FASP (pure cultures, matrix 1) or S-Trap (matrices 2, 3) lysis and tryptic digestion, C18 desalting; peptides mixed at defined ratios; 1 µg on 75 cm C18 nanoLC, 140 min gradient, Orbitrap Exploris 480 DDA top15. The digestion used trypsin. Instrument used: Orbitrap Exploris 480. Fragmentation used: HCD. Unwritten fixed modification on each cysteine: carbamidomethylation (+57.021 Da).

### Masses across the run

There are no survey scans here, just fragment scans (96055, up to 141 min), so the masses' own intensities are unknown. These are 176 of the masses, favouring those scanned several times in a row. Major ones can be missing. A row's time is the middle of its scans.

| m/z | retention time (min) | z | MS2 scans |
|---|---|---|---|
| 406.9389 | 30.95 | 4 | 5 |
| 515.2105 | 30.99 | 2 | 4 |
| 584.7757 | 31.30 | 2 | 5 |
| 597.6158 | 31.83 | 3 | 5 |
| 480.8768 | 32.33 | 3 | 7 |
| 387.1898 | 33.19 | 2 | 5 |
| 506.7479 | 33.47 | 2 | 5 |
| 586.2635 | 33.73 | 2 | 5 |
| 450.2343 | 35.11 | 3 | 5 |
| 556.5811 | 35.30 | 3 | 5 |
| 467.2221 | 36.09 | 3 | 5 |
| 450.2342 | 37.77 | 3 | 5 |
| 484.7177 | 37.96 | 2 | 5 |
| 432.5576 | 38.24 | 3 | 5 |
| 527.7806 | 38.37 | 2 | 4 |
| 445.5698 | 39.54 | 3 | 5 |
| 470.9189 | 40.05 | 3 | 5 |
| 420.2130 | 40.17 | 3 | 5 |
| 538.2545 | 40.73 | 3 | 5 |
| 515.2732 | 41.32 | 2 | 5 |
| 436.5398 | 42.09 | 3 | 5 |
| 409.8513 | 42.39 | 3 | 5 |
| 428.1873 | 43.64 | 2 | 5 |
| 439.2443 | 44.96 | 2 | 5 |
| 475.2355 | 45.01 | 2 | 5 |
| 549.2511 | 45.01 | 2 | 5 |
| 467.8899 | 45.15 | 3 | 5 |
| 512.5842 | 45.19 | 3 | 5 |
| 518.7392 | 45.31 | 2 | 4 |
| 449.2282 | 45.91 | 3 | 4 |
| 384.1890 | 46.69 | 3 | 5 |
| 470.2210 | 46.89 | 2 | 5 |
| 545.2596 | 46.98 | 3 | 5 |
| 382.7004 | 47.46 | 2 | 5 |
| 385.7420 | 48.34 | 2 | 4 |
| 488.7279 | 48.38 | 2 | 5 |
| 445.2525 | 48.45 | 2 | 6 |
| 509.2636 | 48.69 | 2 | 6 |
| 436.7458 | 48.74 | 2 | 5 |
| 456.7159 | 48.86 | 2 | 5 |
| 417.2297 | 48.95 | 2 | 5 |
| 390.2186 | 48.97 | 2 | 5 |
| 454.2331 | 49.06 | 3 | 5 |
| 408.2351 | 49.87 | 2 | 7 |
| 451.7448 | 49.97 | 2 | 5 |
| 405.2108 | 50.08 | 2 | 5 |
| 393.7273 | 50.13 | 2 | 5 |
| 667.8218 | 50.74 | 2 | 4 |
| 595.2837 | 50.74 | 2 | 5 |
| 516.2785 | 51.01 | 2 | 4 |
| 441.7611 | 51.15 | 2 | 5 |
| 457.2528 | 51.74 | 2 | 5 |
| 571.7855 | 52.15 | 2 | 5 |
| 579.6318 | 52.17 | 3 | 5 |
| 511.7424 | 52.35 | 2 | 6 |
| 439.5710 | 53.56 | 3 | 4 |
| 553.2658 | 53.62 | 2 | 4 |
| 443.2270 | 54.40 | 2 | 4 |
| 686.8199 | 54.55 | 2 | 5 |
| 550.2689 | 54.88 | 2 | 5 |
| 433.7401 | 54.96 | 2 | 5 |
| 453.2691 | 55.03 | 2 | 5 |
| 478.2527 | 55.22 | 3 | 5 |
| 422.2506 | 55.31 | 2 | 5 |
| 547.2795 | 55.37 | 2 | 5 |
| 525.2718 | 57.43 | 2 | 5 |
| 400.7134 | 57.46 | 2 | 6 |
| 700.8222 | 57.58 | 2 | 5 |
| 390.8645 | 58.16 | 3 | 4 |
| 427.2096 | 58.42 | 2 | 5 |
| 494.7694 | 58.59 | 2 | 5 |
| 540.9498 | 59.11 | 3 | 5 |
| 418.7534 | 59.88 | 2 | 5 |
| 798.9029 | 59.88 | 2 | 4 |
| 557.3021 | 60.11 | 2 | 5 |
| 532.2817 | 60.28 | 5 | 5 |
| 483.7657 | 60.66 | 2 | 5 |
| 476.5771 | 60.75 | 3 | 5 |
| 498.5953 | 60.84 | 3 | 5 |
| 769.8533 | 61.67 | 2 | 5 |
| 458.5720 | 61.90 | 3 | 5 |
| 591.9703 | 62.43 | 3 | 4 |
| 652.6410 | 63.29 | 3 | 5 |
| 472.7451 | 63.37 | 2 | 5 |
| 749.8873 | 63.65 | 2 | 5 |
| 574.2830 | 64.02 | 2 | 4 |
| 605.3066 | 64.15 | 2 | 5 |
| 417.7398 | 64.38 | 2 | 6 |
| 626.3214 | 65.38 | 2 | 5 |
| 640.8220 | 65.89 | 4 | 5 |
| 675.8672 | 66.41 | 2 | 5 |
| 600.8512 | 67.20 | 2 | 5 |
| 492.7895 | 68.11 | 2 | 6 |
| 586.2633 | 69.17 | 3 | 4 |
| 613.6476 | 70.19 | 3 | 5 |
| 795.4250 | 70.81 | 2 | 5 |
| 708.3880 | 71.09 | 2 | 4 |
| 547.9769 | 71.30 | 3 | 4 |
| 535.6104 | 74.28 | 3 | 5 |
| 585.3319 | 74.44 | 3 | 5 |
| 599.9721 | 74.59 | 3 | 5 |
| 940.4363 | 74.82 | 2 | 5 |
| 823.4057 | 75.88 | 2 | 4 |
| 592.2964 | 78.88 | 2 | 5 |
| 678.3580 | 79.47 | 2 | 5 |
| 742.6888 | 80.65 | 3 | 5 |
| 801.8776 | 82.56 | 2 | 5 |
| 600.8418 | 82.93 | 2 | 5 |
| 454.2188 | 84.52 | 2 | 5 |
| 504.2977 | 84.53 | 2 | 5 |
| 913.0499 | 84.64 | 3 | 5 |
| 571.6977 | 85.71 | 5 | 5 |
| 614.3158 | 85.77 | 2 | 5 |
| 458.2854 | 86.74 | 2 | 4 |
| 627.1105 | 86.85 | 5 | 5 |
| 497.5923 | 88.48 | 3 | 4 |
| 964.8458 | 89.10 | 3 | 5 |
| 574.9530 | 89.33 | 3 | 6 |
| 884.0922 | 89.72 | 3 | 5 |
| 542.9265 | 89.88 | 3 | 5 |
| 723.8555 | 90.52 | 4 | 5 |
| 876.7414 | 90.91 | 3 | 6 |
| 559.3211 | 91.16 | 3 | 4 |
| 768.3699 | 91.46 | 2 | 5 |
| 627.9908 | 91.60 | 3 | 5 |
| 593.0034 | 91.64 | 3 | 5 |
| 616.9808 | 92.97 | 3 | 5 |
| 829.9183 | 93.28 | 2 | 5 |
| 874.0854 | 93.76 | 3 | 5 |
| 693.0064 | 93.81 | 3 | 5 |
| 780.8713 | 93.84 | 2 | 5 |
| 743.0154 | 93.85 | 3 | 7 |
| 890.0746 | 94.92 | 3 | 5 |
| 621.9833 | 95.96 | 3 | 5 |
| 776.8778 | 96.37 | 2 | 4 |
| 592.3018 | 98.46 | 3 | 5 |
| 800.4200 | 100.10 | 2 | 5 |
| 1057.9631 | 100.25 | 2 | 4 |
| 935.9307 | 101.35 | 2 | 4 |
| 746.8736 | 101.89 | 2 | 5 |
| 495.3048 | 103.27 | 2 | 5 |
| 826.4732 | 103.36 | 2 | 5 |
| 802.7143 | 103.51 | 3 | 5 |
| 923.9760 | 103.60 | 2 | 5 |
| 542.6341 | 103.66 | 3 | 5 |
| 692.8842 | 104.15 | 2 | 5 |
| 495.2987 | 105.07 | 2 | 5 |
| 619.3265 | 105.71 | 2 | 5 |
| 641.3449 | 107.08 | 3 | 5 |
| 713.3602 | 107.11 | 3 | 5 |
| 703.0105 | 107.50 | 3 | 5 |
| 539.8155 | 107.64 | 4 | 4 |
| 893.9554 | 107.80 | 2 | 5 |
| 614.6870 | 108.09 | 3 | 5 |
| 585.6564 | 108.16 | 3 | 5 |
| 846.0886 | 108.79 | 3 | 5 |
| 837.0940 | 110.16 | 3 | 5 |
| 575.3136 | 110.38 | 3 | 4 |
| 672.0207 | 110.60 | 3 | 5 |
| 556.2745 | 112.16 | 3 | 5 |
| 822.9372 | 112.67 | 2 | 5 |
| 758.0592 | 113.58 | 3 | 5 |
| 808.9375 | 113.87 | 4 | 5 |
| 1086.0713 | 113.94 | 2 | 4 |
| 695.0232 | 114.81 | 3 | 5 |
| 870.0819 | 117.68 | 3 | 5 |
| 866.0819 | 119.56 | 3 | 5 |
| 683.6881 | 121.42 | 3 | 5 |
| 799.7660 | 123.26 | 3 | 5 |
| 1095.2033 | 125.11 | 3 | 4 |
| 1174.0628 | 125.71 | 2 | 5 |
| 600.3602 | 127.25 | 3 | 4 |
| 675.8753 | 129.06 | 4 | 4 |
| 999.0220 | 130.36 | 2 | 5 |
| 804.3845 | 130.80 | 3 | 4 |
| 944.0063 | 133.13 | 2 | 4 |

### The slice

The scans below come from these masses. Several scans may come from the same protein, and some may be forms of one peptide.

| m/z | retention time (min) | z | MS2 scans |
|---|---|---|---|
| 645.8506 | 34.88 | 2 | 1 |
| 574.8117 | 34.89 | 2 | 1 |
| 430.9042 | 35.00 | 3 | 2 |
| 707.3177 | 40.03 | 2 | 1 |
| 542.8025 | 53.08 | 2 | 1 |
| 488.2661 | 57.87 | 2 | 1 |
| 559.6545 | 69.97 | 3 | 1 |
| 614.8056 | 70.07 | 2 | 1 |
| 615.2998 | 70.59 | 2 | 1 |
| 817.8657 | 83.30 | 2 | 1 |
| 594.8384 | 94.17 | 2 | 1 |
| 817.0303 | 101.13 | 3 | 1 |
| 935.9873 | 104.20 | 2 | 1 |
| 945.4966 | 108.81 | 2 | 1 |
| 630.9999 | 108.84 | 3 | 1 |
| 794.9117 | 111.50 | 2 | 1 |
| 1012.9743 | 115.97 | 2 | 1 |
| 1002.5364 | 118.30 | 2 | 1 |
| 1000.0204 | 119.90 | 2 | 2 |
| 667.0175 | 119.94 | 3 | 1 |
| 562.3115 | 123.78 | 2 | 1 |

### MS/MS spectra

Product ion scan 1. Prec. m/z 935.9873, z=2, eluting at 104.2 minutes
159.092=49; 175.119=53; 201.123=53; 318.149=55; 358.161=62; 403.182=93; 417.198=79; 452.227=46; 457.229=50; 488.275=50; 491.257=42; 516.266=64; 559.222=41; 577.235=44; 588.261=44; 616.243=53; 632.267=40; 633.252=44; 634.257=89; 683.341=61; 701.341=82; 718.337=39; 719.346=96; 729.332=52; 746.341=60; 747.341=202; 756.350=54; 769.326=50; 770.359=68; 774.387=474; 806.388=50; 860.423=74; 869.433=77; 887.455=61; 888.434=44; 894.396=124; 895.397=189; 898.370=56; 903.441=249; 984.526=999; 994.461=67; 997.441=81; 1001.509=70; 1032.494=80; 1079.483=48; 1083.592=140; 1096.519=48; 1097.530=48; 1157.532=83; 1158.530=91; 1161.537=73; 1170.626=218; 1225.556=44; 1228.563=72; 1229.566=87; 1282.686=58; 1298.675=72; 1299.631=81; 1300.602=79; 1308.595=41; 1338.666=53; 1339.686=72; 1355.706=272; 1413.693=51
Interpretation: ISTDVGQSVPIPWTASGR (almost certain)
Source protein: IclR family transcriptional regulator (pRL100414, Q1M792, Rhizobium johnstonii)
Fragment assignments: 984.526: y9 | 774.387: y7 | 1355.706: y13 | 1170.626: y11 | 1083.592: y10 | 403.182: internal-STDV | 701.341: b7 | 417.198: b4 | 869.433: b9-H2O | 1298.675: y12 | 516.266: b5 | 683.341: b7-H2O | 887.455: b9 | 201.123: b2 | 175.119: y1 | 488.275: a5 | 159.092: Imm-W | 491.257: y5
Apparently also in the isolation window: VDTNTGPAILMDNNPLGK [z=2] - 588.261: b6 | 756.350: b8 | 1001.509: y9 | 1282.686: y12

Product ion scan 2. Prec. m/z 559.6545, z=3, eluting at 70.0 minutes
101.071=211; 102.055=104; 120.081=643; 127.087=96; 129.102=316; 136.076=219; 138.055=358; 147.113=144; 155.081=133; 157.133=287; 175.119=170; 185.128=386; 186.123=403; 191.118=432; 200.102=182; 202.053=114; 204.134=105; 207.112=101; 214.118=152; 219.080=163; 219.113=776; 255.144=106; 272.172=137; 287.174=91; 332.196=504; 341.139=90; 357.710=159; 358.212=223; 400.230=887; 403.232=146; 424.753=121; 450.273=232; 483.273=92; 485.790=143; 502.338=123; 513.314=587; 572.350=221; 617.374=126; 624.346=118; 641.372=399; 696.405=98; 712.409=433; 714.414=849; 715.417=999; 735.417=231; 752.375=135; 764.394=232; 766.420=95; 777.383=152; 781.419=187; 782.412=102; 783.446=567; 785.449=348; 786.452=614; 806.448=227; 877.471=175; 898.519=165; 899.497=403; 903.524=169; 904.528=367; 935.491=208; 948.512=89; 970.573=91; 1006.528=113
Interpretation: QALKPNEIAAQIGAPR (almost certain)
Source protein: IclR family transcriptional regulator (pRL100414, Q1M792, Rhizobium johnstonii)
Fragment assignments: 400.230: y4 | 513.314: y5 | 783.446: y8 | 712.409: y7 | 641.372: y6 | 764.394: b7-NH3 | 101.071: a1 | 781.419: b7 | 200.102: b2 | 877.471: b8-NH3 | 175.119: y1 | 272.172: y2 | 624.346: y6-NH3 | 255.144: y2-NH3 | 102.055: Imm-E | 766.420: y8-NH3 | 483.273: b9²⁺ | 948.512: b9-NH3
Apparently also in the isolation window: LAEAYGAVGLR [z=2] - 185.128: b2 | 572.350: y6 | 735.417: y7 | 806.448: y8 | 935.491: y9 | 1006.528: y10

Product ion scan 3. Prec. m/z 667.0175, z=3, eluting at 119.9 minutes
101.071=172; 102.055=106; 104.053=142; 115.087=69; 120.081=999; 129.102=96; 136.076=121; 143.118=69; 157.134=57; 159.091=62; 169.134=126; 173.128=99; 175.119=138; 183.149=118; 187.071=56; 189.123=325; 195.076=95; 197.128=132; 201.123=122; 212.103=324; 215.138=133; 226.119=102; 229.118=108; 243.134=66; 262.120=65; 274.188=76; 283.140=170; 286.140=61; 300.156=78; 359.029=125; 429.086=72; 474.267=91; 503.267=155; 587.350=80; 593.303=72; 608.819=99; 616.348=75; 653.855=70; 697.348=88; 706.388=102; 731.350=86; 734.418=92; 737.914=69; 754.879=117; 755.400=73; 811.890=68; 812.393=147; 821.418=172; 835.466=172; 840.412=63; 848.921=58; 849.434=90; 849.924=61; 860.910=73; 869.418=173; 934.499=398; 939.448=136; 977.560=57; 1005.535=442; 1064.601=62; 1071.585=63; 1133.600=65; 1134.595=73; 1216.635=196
Interpretation: LPNGEWLEPQTFIAEVR (highly likely)
Source protein: IclR family transcriptional regulator (pRL100414, Q1M792, Rhizobium johnstonii)
Fragment assignments: 120.081: Imm-F | 835.466: y7 | 101.071: Imm-Q | 175.119: y1 | 939.448: b8 | 183.149: a2 | 102.055: Imm-E | 734.418: y6 | 474.267: y4 | 587.350: y5 | 300.156: internal-AEV | 274.188: y2 | 159.091: Imm-W

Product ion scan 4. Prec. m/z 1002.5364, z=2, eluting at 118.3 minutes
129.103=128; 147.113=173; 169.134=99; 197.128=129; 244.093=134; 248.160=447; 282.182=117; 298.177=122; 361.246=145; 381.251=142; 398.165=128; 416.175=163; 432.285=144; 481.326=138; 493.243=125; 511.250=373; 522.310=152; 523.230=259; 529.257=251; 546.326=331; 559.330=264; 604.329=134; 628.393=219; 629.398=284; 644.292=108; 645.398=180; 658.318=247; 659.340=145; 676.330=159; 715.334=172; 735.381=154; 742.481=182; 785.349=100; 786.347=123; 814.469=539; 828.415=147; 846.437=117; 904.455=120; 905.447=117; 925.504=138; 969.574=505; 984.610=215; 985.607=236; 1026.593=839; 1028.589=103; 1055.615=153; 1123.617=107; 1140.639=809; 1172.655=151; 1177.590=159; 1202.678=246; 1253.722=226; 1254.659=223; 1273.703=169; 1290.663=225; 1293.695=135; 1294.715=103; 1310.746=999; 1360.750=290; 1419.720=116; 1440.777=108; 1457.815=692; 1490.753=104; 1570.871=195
Interpretation: GSTSTLFGLNGPGGLVNAITK (almost certain)
Source protein: Outer membrane siderophore receptor (fhuA1, Q1M7I1, Rhizobium johnstonii)
Fragment assignments: 1310.746: y14 | 1026.593: y11 | 1140.639: y12 | 1457.815: y15 | 969.574: y10 | 248.160: y2 | 546.326: y5 | 529.257: b6-H2O | 1253.722: y13 | 645.398: y6 | 147.113: y1 | 416.175: b5-H2O | 676.330: b7-H2O | 361.246: y3 | 432.285: y4 | 129.103: y1-H2O | 846.437: b9-H2O | 1440.777: y15-NH3 | 1123.617: y12-NH3

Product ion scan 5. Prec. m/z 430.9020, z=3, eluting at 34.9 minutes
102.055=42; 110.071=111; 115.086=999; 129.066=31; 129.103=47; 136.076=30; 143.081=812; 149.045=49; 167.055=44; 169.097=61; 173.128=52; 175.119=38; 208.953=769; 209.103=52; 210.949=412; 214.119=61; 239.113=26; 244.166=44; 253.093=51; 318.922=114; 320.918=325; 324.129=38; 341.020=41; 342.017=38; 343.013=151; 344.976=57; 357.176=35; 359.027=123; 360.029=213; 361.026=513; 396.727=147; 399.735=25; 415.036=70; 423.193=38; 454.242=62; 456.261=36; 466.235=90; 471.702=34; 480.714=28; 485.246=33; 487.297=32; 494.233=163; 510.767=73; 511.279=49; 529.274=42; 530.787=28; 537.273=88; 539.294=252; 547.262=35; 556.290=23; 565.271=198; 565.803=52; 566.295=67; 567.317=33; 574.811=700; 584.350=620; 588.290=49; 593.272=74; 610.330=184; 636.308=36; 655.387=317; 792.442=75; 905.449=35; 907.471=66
Interpretation: AAAGLDHAPSRPK (almost certain)
Source protein: IclR family transcriptional regulator (pRL100414, Q1M792, Rhizobium johnstonii)
Fragment assignments: 115.086: a2 | 143.081: b2 | 574.811: y11²⁺ | 584.350: y5 | 655.387: y6 | 539.294: y10²⁺ | 610.330: y12²⁺ | 396.727: y7²⁺ | 110.071: Imm-H | 792.442: y7 | 566.295: y11-NH3²⁺ | 907.471: y8 | 454.242: y8²⁺ | 169.097: internal-AP | 214.119: b3 | 209.103: internal-HA | 565.803: y11-H2O²⁺ | 253.093: internal-DH | 129.103: y1-H2O | 244.166: y2 | 324.129: internal-DHA | 636.308: b7 | 357.176: internal-AGLD | 487.297: y4 | 129.066: internal-AG

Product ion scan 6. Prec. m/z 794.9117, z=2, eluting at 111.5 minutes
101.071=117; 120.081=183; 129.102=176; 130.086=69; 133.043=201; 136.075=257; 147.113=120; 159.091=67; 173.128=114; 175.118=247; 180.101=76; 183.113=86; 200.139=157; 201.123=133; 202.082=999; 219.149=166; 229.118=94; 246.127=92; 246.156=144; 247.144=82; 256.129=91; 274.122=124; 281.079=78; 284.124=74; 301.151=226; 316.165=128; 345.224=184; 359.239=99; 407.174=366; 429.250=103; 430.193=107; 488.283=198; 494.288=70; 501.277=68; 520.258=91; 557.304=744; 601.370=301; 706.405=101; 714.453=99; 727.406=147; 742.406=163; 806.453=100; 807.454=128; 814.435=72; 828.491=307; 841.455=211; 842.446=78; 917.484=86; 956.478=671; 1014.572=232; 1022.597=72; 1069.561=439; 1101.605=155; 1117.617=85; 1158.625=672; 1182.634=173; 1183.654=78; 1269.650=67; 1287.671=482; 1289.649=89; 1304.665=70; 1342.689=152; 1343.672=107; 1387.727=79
Interpretation: VFCLIDNGIPDGIR (almost certain)
Source protein: Hydrolase (pRL120288, Q1M4H2, Rhizobium johnstonii)
Fragment assignments: 557.304: y5 | 956.478: y9 | 1069.561: y10 | 407.174: b3 | 175.118: y1 | 841.455: y8 | 133.043: Imm-C(cam) | 345.224: y3 | 120.081: Imm-F | 219.149: a2 | 727.406: y7 | 520.258: b4 | 247.144: b2
Apparently also in the isolation window: SNVEGSWNILEIAR [z=2] - 202.082: b2 | 246.156: y2 | 301.151: b3 | 359.239: y3 | 430.193: b4 | 488.283: y4 | 601.370: y5 | 714.453: y6 | 828.491: y7 | 1014.572: y8 | 1101.605: y9 | 1158.625: y10 | 1287.671: y11

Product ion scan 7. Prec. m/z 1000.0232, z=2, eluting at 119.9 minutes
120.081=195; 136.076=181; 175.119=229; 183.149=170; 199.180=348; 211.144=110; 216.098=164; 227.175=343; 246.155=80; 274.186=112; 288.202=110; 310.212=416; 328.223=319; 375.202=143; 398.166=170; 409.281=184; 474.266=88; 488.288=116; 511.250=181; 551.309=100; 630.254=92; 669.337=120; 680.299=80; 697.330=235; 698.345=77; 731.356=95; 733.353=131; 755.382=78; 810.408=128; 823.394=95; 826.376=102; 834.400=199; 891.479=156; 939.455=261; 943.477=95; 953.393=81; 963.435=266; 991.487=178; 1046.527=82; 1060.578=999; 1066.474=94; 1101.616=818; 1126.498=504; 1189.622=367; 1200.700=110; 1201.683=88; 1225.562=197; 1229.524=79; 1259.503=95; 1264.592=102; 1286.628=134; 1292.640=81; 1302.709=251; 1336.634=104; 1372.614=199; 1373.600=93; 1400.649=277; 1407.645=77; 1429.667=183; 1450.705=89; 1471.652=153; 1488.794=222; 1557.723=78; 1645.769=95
The same neutral mass as scan 3, at another charge and at about the same time. Shared peaks include that scan's b8, y1, y2 and y4.
Interpretation: LPNGEWLEPQTFIAEVR (almost certain)
Source protein: IclR family transcriptional regulator (pRL100414, Q1M792, Rhizobium johnstonii)
Fragment assignments: 1060.578: y9 | 1189.622: y10 | 939.455: b8 | 1302.709: y11 | 697.330: b6 | 175.119: y1 | 1488.794: y12 | 120.081: Imm-F | 511.250: b5 | 183.149: a2 | 398.166: internal-PNGE | 810.408: b7 | 669.337: a6 | 274.186: y2 | 211.144: b2 | 943.477: y16²⁺ | 474.266: y4 | 680.299: b6-NH3
Apparently also in the isolation window: SQYGETSEAIYLTQGFVYETSEAAEAR [z=3] - 216.098: b2 | 246.155: y2 | 834.400: y8 | 963.435: y9 | 1066.474: b10 | 1126.498: y10 | 1225.562: y11 | 1229.524: b11 | 1429.667: y13 | 1557.723: y14

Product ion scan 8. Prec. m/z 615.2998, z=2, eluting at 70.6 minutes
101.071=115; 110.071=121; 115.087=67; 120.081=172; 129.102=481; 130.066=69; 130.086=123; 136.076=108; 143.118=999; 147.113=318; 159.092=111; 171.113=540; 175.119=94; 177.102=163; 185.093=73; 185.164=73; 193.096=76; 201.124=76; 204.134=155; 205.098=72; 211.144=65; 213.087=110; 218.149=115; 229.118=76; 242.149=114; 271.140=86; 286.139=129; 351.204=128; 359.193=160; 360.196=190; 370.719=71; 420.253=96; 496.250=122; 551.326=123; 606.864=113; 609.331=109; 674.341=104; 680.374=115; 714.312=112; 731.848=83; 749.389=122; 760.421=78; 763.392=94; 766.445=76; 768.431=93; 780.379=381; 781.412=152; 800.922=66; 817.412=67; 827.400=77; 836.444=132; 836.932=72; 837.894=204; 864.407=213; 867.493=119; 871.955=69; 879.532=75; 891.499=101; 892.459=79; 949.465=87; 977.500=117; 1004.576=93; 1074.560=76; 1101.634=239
Interpretation: GFDQTALGTYR selected as M+1 (highly likely)
Source protein: Outer membrane siderophore receptor (fhuA1, Q1M7I1, Rhizobium johnstonii)
Fragment assignments: 120.081: Imm-F | 177.102: a2 | 781.412: y7 | 496.250: y4 | 101.071: Imm-Q | 680.374: y6 | 609.331: y5 | 136.076: Imm-Y | 175.119: y1 | 892.459: y8-NH3 | 205.098: b2

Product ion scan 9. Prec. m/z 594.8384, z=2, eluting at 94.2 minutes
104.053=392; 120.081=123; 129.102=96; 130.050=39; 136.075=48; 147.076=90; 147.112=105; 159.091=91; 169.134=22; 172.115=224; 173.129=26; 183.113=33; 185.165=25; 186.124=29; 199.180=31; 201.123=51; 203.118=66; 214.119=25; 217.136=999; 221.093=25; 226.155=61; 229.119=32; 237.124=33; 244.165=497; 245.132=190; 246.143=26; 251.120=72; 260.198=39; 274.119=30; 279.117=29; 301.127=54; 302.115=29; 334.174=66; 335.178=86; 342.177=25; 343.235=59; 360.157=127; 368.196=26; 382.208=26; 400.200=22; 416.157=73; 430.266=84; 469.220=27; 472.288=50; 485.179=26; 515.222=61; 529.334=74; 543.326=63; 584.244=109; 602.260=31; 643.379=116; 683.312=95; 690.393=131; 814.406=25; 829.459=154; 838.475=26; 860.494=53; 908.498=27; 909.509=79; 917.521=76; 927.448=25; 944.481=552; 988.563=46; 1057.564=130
Interpretation: LSAGGLFAPISR (almost certain)
Source protein: Cytochrome c-type biogenesis protein (ccmF, Q1MJC7, Rhizobium johnstonii)
Fragment assignments: 244.165: a3 | 690.393: y6 | 1057.564: y11-H2O | 120.081: Imm-F | 909.509: b10-H2O | 917.521: y9 | 543.326: y5 | 860.494: y8 | 201.123: b2 | 472.288: y4 | 988.563: y10 | 183.113: b2-H2O | 173.129: a2 | 368.196: b5-H2O
Apparently also in the isolation window: MLDWNVSVPK [z=2] - 147.112: y1 | 245.132: b2 | 343.235: y3 | 360.157: b3 | 430.266: y4 | 529.334: y5 | 643.379: y6 | 829.459: y7 | 944.481: y8

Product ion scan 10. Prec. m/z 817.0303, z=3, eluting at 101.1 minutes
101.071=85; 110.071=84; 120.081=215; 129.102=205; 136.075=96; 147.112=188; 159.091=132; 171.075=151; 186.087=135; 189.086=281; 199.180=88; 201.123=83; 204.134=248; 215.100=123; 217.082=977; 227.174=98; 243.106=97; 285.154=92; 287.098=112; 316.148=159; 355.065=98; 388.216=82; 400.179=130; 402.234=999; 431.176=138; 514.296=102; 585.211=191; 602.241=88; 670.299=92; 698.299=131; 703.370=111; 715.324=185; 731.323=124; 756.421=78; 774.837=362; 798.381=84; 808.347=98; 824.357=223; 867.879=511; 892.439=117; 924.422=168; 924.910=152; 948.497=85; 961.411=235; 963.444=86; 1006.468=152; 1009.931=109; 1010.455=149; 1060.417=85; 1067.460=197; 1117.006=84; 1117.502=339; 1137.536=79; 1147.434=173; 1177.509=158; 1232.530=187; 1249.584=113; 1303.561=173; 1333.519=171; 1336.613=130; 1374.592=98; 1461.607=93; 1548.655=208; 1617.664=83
Interpretation: TDVDGNLWSSAADGVHCFDPTGK (almost certain)
Source protein: Hydrolase (pRL120288, Q1M4H2, Rhizobium johnstonii)
Fragment assignments: 402.234: y4 | 217.082: b2 | 867.879: y16²⁺ | 774.837: y15²⁺ | 1117.502: y10 | 189.086: a2 | 204.134: y2 | 961.411: y8 | 824.357: y7 | 120.081: Imm-F | 1548.655: y15 | 129.102: y1-H2O | 1067.460: y20²⁺ | 585.211: b6-NH3 | 147.112: y1 | 1232.530: y11 | 715.324: b7 | 1303.561: y12 | 924.422: y17²⁺ | 316.148: b3 | 431.176: b4 | 159.091: Imm-W | 698.299: b7-NH3 | 400.179: internal-DGNL | 731.323: y14²⁺ | 215.100: internal-DV | 287.098: internal-DGN | 1374.592: y13 | 285.154: internal-GNL | 602.241: b6 | 110.071: Imm-H | 1117.006: y21²⁺

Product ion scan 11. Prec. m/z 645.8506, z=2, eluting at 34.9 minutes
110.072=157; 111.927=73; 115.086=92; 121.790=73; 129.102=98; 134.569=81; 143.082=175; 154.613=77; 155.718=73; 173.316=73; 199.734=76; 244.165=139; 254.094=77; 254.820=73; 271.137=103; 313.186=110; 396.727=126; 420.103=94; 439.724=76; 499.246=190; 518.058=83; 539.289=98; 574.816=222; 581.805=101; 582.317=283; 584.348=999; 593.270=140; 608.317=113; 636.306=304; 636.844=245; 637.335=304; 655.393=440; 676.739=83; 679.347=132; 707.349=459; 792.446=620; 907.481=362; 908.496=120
Same neutral mass as scan 5, at another charge and at about the same time. Shared peaks include that scan's y2, y5, y6, y7, y7²⁺, y8, y10²⁺ and y11²⁺.
Interpretation: AAAGLDHAPSRPK (almost certain)
Source protein: IclR family transcriptional regulator (pRL100414, Q1M792, Rhizobium johnstonii)
Fragment assignments: 584.348: y5 | 792.446: y7 | 707.349: b8 | 655.393: y6 | 907.481: y8 | 636.306: b7 | 637.335: p-NH3²⁺ | 636.844: p-H2O²⁺ | 574.816: y11²⁺ | 499.246: b6 | 143.082: b2 | 110.072: Imm-H | 244.165: y2 | 679.347: a8 | 396.727: y7²⁺ | 608.317: a7 | 313.186: internal-AAGL | 271.137: b4 | 539.289: y10²⁺ | 129.102: y1-H2O | 115.086: a2

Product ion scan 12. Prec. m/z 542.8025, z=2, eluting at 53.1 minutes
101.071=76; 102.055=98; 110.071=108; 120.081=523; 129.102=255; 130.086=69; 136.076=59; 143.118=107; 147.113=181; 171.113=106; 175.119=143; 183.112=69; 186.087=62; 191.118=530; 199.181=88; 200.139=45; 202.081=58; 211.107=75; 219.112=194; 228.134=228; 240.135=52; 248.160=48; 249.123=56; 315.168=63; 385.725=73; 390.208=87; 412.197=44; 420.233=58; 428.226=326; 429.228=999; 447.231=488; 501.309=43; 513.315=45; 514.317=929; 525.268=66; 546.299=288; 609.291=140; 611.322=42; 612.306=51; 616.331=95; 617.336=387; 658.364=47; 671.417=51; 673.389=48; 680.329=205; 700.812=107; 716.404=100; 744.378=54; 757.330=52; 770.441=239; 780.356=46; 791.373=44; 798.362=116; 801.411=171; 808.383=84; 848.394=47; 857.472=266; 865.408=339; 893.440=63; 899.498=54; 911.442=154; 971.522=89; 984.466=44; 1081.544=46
Interpretation: LNSPNDVVVK (highly likely)
Source protein: Hydrolase (pRL120288, Q1M4H2, Rhizobium johnstonii)
Fragment assignments: 857.472: y8 | 129.102: y1-H2O | 770.441: y7 | 228.134: b2 | 147.113: y1 | 971.522: y9 | 211.107: b2-NH3 | 385.725: y7²⁺ | 130.086: y1-NH3 | 315.168: b3 | 420.233: y8-H2O²⁺ | 673.389: y6 | 200.139: a2
Apparently also in the isolation window: EKPQEGEIVAVGSGAR [z=3] - 175.119: y1 | 390.208: y4 | 447.231: y5 | 546.299: y6 | 617.336: y7 | 716.404: y8 | 798.362: b7 | 911.442: b8

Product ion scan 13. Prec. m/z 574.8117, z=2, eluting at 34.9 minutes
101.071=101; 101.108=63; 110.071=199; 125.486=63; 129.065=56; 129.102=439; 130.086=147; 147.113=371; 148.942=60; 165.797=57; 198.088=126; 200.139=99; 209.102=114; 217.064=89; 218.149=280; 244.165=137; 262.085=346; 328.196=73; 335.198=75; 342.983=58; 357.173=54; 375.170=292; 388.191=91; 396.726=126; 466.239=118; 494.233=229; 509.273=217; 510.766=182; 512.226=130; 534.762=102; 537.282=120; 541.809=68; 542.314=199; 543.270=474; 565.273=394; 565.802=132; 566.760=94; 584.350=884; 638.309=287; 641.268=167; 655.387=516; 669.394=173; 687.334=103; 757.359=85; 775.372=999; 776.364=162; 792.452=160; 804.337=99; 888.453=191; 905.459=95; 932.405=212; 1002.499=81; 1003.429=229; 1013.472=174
Against scan 5, the neutral mass is about 142.08 Da lighter. Recurring here: scan 5's y2, y5, y6, y7 and y7²⁺. Moved by the same mass: that scan's b7 to 494.233 (b5 here).
Interpretation: AGLDHAPSRPK (almost certain)
Source protein: IclR family transcriptional regulator (pRL100414, Q1M792, Rhizobium johnstonii)
Fragment assignments: 584.350: y5 | 655.387: y6 | 129.102: y1-H2O | 565.273: b6 | 147.113: y1 | 494.233: b5 | 110.071: Imm-H | 792.452: y7 | 130.086: y1-NH3 | 244.165: y2 | 565.802: p-H2O²⁺ | 396.726: y7²⁺ | 466.239: a5 | 101.071: a2 | 905.459: b9 | 1002.499: b10 | 328.196: y6²⁺ | 101.108: Imm-K | 129.065: b2 | 357.173: b4

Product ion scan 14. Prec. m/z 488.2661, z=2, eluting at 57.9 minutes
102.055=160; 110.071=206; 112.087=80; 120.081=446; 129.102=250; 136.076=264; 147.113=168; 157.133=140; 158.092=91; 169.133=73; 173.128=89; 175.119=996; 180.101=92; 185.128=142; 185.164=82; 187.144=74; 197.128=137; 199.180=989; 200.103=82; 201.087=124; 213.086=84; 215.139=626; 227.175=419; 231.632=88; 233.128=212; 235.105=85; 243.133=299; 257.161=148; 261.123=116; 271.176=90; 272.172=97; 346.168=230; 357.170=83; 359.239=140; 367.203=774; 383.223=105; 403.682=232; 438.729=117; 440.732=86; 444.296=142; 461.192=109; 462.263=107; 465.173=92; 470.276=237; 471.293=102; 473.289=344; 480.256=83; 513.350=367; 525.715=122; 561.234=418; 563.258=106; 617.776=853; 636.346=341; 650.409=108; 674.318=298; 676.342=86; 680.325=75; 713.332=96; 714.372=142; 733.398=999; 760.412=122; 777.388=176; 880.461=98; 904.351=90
Interpretation: LEPYGLQR (highly likely)
Source protein: Outer membrane siderophore receptor (fhuA1, Q1M7I1, Rhizobium johnstonii)
Fragment assignments: 733.398: y6 | 175.119: y1 | 367.203: y6²⁺ | 215.139: a2 | 636.346: y5 | 243.133: b2 | 136.076: Imm-Y | 102.055: Imm-E | 158.092: y1-NH3 | 112.087: Imm-R-NH3

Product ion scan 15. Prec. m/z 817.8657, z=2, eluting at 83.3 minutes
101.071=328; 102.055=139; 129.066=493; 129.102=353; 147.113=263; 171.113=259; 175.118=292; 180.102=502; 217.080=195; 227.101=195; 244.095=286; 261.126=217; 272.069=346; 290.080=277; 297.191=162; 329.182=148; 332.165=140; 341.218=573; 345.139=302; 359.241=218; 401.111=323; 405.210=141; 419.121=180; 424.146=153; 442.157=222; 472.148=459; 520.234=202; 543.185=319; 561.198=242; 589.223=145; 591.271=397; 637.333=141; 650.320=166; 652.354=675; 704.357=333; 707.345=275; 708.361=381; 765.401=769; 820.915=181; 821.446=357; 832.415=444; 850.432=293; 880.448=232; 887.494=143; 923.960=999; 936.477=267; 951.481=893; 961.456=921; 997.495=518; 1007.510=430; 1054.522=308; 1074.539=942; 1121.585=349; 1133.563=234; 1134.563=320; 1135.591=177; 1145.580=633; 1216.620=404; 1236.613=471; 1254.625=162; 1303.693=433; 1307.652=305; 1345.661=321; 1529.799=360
Interpretation: ECEAALEQLADETR (almost certain)
Source protein: IclR family transcriptional regulator (pRL100414, Q1M792, Rhizobium johnstonii)
Fragment assignments: 1074.539: y9 | 961.456: y8 | 1145.580: y10 | 472.148: b4-H2O | 832.415: y7 | 1216.620: y11 | 591.271: y5 | 272.069: b2-H2O | 704.357: y6 | 101.071: Imm-Q | 401.111: b3-H2O | 1345.661: y12 | 543.185: b5-H2O | 175.118: y1 | 290.080: b2 | 561.198: b5 | 520.234: y4 | 419.121: b3 | 405.210: y3 | 102.055: a1
Apparently also in the isolation window: GADTNFSTEPEPAKADIAYDAIR [z=3] - 129.066: b2 | 345.139: b4 | 359.241: y3 | 637.333: y5 | 821.446: y7 | 936.477: y8 | 1007.510: y9 | 1303.693: y12 | 1529.799: y14

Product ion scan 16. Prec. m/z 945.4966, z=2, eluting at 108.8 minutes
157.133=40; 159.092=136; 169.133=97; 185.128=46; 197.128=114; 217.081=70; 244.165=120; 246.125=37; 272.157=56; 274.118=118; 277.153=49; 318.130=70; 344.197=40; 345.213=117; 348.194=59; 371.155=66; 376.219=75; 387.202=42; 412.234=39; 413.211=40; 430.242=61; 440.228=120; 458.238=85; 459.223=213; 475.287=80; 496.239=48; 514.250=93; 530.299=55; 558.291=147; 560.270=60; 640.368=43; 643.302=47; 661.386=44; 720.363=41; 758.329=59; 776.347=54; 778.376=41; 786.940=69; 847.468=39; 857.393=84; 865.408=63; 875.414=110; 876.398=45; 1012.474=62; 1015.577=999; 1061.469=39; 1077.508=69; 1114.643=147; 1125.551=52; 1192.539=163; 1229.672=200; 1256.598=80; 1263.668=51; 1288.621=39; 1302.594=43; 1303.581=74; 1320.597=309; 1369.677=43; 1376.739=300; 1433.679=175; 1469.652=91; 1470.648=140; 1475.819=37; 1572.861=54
Interpretation: TDTPVFDVPASVSVVTQK (almost certain)
Source protein: Outer membrane siderophore receptor (fhuA1, Q1M7I1, Rhizobium johnstonii)
Fragment assignments: 1015.577: y10 | 1376.739: y13 | 459.223: internal-PVFD | 1229.672: y12 | 1114.643: y11 | 558.291: internal-PVFDV | 197.128: internal-PV | 875.414: b8 | 169.133: internal-PV-CO | 514.250: b5 | 475.287: y4 | 376.219: y3 | 318.130: b3 | 217.081: b2 | 786.940: y15²⁺ | 758.329: b7-H2O | 776.347: b7 | 1572.861: y15 | 496.239: b5-H2O | 643.302: b6-H2O | 661.386: y6 | 344.197: internal-PVF | 1475.819: y14
Apparently also in the isolation window: ALSWIQDDELM[Oxidation]EVTPK [z=2] - 185.128: b2 | 244.165: y2 | 345.213: y3 | 458.238: b4 | 720.363: y6 | 1077.508: y9 | 1192.539: y10 | 1320.597: y11 | 1433.679: y12

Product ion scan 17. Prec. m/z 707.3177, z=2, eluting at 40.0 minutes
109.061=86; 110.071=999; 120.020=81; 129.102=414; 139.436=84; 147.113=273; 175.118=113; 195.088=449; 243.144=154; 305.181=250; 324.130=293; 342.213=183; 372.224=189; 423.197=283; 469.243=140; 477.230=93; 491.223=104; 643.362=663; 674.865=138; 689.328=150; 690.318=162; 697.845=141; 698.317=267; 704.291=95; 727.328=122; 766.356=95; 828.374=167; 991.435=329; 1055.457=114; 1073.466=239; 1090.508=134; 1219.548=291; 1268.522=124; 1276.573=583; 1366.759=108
Interpretation: HGEVYTSYGDGTK (almost certain)
Source protein: Outer membrane siderophore receptor (fhuA1, Q1M7I1, Rhizobium johnstonii)
Fragment assignments: 110.071: Imm-H | 1276.573: y12 | 195.088: b2 | 129.102: y1-H2O | 991.435: y9 | 324.130: b3 | 1219.548: y11 | 423.197: b4 | 147.113: y1 | 698.317: p-H2O²⁺ | 305.181: y3 | 1073.466: y10-NH3 | 828.374: y8 | 1090.508: y10 | 727.328: y7 | 477.230: y5

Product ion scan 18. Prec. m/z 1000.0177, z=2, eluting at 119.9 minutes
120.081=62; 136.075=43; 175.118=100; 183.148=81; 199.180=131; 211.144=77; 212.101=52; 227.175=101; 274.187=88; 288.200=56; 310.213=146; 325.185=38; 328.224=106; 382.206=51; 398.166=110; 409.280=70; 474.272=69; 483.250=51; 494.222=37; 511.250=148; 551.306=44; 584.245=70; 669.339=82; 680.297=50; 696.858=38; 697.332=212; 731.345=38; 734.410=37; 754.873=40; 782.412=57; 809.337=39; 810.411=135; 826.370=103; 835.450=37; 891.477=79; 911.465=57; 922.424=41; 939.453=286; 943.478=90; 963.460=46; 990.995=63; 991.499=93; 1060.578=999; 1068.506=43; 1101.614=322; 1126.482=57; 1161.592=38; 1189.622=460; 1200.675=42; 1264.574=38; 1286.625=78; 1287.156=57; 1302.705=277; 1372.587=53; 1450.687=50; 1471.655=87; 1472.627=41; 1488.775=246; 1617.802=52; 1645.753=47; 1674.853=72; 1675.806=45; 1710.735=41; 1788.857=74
Same neutral mass as scan 3, at another charge and at about the same time. Shared peaks include scan 3's b8, y1, y2, y4 and y6.
Interpretation: LPNGEWLEPQTFIAEVR (almost certain)
Source protein: IclR family transcriptional regulator (pRL100414, Q1M792, Rhizobium johnstonii)
Fragment assignments: 1060.578: y9 | 1189.622: y10 | 939.453: b8 | 1302.705: y11 | 1488.775: y12 | 697.332: b6 | 511.250: b5 | 810.411: b7 | 398.166: internal-PNGE | 175.118: y1 | 991.499: p-NH3²⁺ | 943.478: y16²⁺ | 274.187: y2 | 183.148: a2 | 211.144: b2 | 1788.857: y15 | 1674.853: y14 | 584.245: internal-PNGEW | 474.272: y4 | 990.995: p-H2O²⁺ | 120.081: Imm-F | 782.412: a7 | 911.465: a8 | 1617.802: y13 | 212.101: internal-PN | 382.206: b4 | 680.297: b6-NH3 | 922.424: b8-NH3 | 325.185: b3 | 734.410: y6 | 494.222: b5-NH3
Apparently also in the isolation window: IITVPTFVM[Oxidation]HGDDDQIVPIADSALLSSK [z=3] - 227.175: b2 | 328.224: b3 | 891.477: y9 | 1101.614: y11 | 1200.675: y12

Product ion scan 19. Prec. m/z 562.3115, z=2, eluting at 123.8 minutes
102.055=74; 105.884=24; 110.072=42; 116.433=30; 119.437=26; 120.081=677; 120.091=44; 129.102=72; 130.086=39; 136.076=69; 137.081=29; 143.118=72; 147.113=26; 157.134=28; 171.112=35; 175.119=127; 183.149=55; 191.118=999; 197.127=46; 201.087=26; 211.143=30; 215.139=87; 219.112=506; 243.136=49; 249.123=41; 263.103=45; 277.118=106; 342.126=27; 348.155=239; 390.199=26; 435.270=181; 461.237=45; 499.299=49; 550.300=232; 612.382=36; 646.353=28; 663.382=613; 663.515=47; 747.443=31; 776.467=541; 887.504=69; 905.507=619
Interpretation: AFEILDFLR (almost certain)
Source protein: IclR family transcriptional regulator (pRL100414, Q1M792, Rhizobium johnstonii)
Fragment assignments: 191.118: a2 | 120.081: Imm-F | 905.507: y7 | 663.382: y5 | 776.467: y6 | 219.112: b2 | 348.155: b3 | 550.300: y4 | 435.270: y3 | 175.119: y1 | 277.118: internal-FE | 215.139: internal-EI-CO | 102.055: Imm-E | 887.504: y7-H2O | 243.136: internal-EI | 263.103: internal-DF | 461.237: b4 | 249.123: internal-FE-CO | 646.353: y5-NH3 | 390.199: internal-FEI

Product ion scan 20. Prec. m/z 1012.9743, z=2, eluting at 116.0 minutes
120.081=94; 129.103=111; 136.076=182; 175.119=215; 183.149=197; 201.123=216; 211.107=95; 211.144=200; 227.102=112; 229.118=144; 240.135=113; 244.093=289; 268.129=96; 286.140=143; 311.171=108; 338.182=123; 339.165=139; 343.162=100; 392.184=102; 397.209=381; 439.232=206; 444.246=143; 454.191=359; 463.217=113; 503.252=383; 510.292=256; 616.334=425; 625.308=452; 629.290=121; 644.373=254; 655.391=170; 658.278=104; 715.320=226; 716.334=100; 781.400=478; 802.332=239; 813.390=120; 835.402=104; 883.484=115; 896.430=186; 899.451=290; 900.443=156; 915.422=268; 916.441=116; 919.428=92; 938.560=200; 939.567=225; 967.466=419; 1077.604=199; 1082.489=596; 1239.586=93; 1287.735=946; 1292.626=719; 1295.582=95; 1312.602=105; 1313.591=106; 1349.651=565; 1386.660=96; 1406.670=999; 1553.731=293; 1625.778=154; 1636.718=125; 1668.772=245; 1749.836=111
Interpretation: EVGADFGGPIDADGVWTYR (almost certain)
Source protein: Outer membrane siderophore receptor (fhuA1, Q1M7I1, Rhizobium johnstonii)
Fragment assignments: 1406.670: y13 | 1292.626: y11 | 1082.489: y9 | 1349.651: y12 | 781.400: y6 | 625.308: y4 | 967.466: y8 | 397.209: internal-PIDA | 454.191: b5-H2O | 1553.731: y14 | 244.093: internal-GAD | 1668.772: y15 | 201.123: a2 | 175.119: y1 | 439.232: y3 | 211.144: internal-PI | 183.149: internal-PI-CO | 896.430: y7 | 136.076: Imm-Y | 229.118: b2 | 286.140: b3 | 339.165: b4-H2O | 338.182: y2 | 658.278: b7-H2O | 343.162: internal-VGAD | 268.129: b3-H2O | 211.107: b2-H2O | 120.081: Imm-F
Apparently also in the isolation window: LDYAVCLPDKCTAEIPLTDAMIASLKK [z=3] - 392.184: b3 | 463.217: b4 | 835.402: b7 | 1077.604: y10 | 1287.735: y12

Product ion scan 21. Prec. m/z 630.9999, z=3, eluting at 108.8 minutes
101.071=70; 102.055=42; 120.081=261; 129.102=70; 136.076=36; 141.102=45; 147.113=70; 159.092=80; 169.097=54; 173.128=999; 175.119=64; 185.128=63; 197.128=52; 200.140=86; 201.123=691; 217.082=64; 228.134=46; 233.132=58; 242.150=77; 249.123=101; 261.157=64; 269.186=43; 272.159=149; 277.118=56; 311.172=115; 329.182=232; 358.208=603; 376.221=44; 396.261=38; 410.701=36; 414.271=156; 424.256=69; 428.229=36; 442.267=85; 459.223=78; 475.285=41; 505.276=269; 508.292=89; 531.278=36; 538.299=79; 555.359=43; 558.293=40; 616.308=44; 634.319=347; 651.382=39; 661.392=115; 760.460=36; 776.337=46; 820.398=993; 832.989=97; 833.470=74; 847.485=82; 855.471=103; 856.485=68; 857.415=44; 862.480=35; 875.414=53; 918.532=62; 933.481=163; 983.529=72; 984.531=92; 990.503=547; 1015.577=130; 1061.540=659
Interpretation: TDTPVFDVPASVSVVTQK selected as M+1 (almost certain)
Source protein: Outer membrane siderophore receptor (fhuA1, Q1M7I1, Rhizobium johnstonii)
Fragment assignments: 358.208: y3-H2O | 120.081: Imm-F | 1015.577: y10 | 661.392: y6 | 508.292: y10²⁺ | 847.485: y8 | 101.071: Imm-Q | 129.102: y1-H2O | 147.113: y1 | 424.256: y8²⁺ | 217.082: b2 | 918.532: y9 | 875.414: b8 | 776.337: b7 | 376.221: y3 | 857.415: b8-H2O | 475.285: y4 | 760.460: y7

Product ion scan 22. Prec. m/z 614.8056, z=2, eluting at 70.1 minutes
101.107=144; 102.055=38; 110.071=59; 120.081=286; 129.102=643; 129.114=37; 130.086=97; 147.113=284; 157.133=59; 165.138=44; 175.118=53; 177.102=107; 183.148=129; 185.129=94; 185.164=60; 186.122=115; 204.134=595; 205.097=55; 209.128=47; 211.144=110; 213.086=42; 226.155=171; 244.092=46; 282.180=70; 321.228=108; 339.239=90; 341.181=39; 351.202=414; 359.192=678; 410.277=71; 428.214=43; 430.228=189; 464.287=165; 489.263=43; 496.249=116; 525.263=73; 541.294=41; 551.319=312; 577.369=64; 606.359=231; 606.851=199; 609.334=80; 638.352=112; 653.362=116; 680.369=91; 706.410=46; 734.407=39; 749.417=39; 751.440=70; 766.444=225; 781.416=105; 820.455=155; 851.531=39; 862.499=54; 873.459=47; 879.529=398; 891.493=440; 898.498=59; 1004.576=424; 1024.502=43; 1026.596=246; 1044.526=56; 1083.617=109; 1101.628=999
Interpretation: GFDQTALGTYR (highly likely)
Source protein: Outer membrane siderophore receptor (fhuA1, Q1M7I1, Rhizobium johnstonii)
Fragment assignments: 120.081: Imm-F | 496.249: y4 | 177.102: a2 | 781.416: y7 | 680.369: y6 | 609.334: y5 | 205.097: b2 | 175.118: y1 | 1024.502: y9 | 129.114: Imm-R
Apparently also in the isolation window: KPLANEILFGK [z=2] - 147.113: y1 | 204.134: y2 | 226.155: b2 | 339.239: b3 | 351.202: y3 | 410.277: b4 | 464.287: y4 | 577.369: y5 | 653.362: b6 | 706.410: y6 | 766.444: b7 | 820.455: y7 | 879.529: b8 | 891.493: y8 | 1004.576: y9 | 1026.596: b9 | 1083.617: b10 | 1101.628: y10

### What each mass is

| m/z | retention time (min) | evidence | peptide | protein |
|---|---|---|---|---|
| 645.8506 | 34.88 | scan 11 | AAAGLDHAPSRPK | IclR family transcriptional regulator (Q1M792) |
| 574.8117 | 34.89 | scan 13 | AGLDHAPSRPK | IclR family transcriptional regulator (Q1M792) |
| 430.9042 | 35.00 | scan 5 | AAAGLDHAPSRPK | IclR family transcriptional regulator (Q1M792) |
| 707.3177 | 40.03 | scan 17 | HGEVYTSYGDGTK | fhuA1 |
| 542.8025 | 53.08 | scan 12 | LNSPNDVVVK | Hydrolase (Q1M4H2) |
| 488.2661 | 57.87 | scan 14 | LEPYGLQR | fhuA1 |
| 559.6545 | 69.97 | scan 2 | QALKPNEIAAQIGAPR | IclR family transcriptional regulator (Q1M792) |
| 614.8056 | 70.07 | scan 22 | GFDQTALGTYR | fhuA1 |
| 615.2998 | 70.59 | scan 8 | GFDQTALGTYR selected as M+1 | fhuA1 |
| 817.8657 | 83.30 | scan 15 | ECEAALEQLADETR | IclR family transcriptional regulator (Q1M792) |
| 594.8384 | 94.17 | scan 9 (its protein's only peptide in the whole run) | LSAGGLFAPISR | ccmF (rests on one peptide) |
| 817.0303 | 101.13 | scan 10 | TDVDGNLWSSAADGVHCFDPTGK | Hydrolase (Q1M4H2) |
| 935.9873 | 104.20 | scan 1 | ISTDVGQSVPIPWTASGR | IclR family transcriptional regulator (Q1M792) |
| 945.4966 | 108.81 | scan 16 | TDTPVFDVPASVSVVTQK | fhuA1 |
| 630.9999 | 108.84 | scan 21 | TDTPVFDVPASVSVVTQK selected as M+1 | fhuA1 |
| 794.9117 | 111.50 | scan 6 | VFCLIDNGIPDGIR | Hydrolase (Q1M4H2) |
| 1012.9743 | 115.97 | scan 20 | EVGADFGGPIDADGVWTYR | fhuA1 |
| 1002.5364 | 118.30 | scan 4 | GSTSTLFGLNGPGGLVNAITK | fhuA1 |
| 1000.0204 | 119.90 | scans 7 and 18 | LPNGEWLEPQTFIAEVR | IclR family transcriptional regulator (Q1M792) |
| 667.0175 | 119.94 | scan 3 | LPNGEWLEPQTFIAEVR | IclR family transcriptional regulator (Q1M792) |
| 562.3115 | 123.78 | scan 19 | AFEILDFLR | IclR family transcriptional regulator (Q1M792) |

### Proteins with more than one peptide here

- Scans 1, 2, 3, 5, 7, 11, 13, 15, 18 and 19: 7 peptides of IclR family transcriptional regulator (pRL100414, Q1M792, Rhizobium johnstonii). These scans cover residues 19-27, 31-46, 93-106, 133-150, 172-188 and 247-259 of its 261 residues.
- Scans 4, 8, 14, 16, 17, 20, 21 and 22: 6 peptides of Outer membrane siderophore receptor (fhuA1, Q1M7I1, Rhizobium johnstonii). These scans cover residues 76-93, 131-141, 157-164, 170-190 and 197-228 of its 714 residues.
- Scans 6, 10 and 12: 3 peptides of Hydrolase (pRL120288, Q1M4H2, Rhizobium johnstonii). These scans cover residues 117-126 and 223-259 of its 304 residues.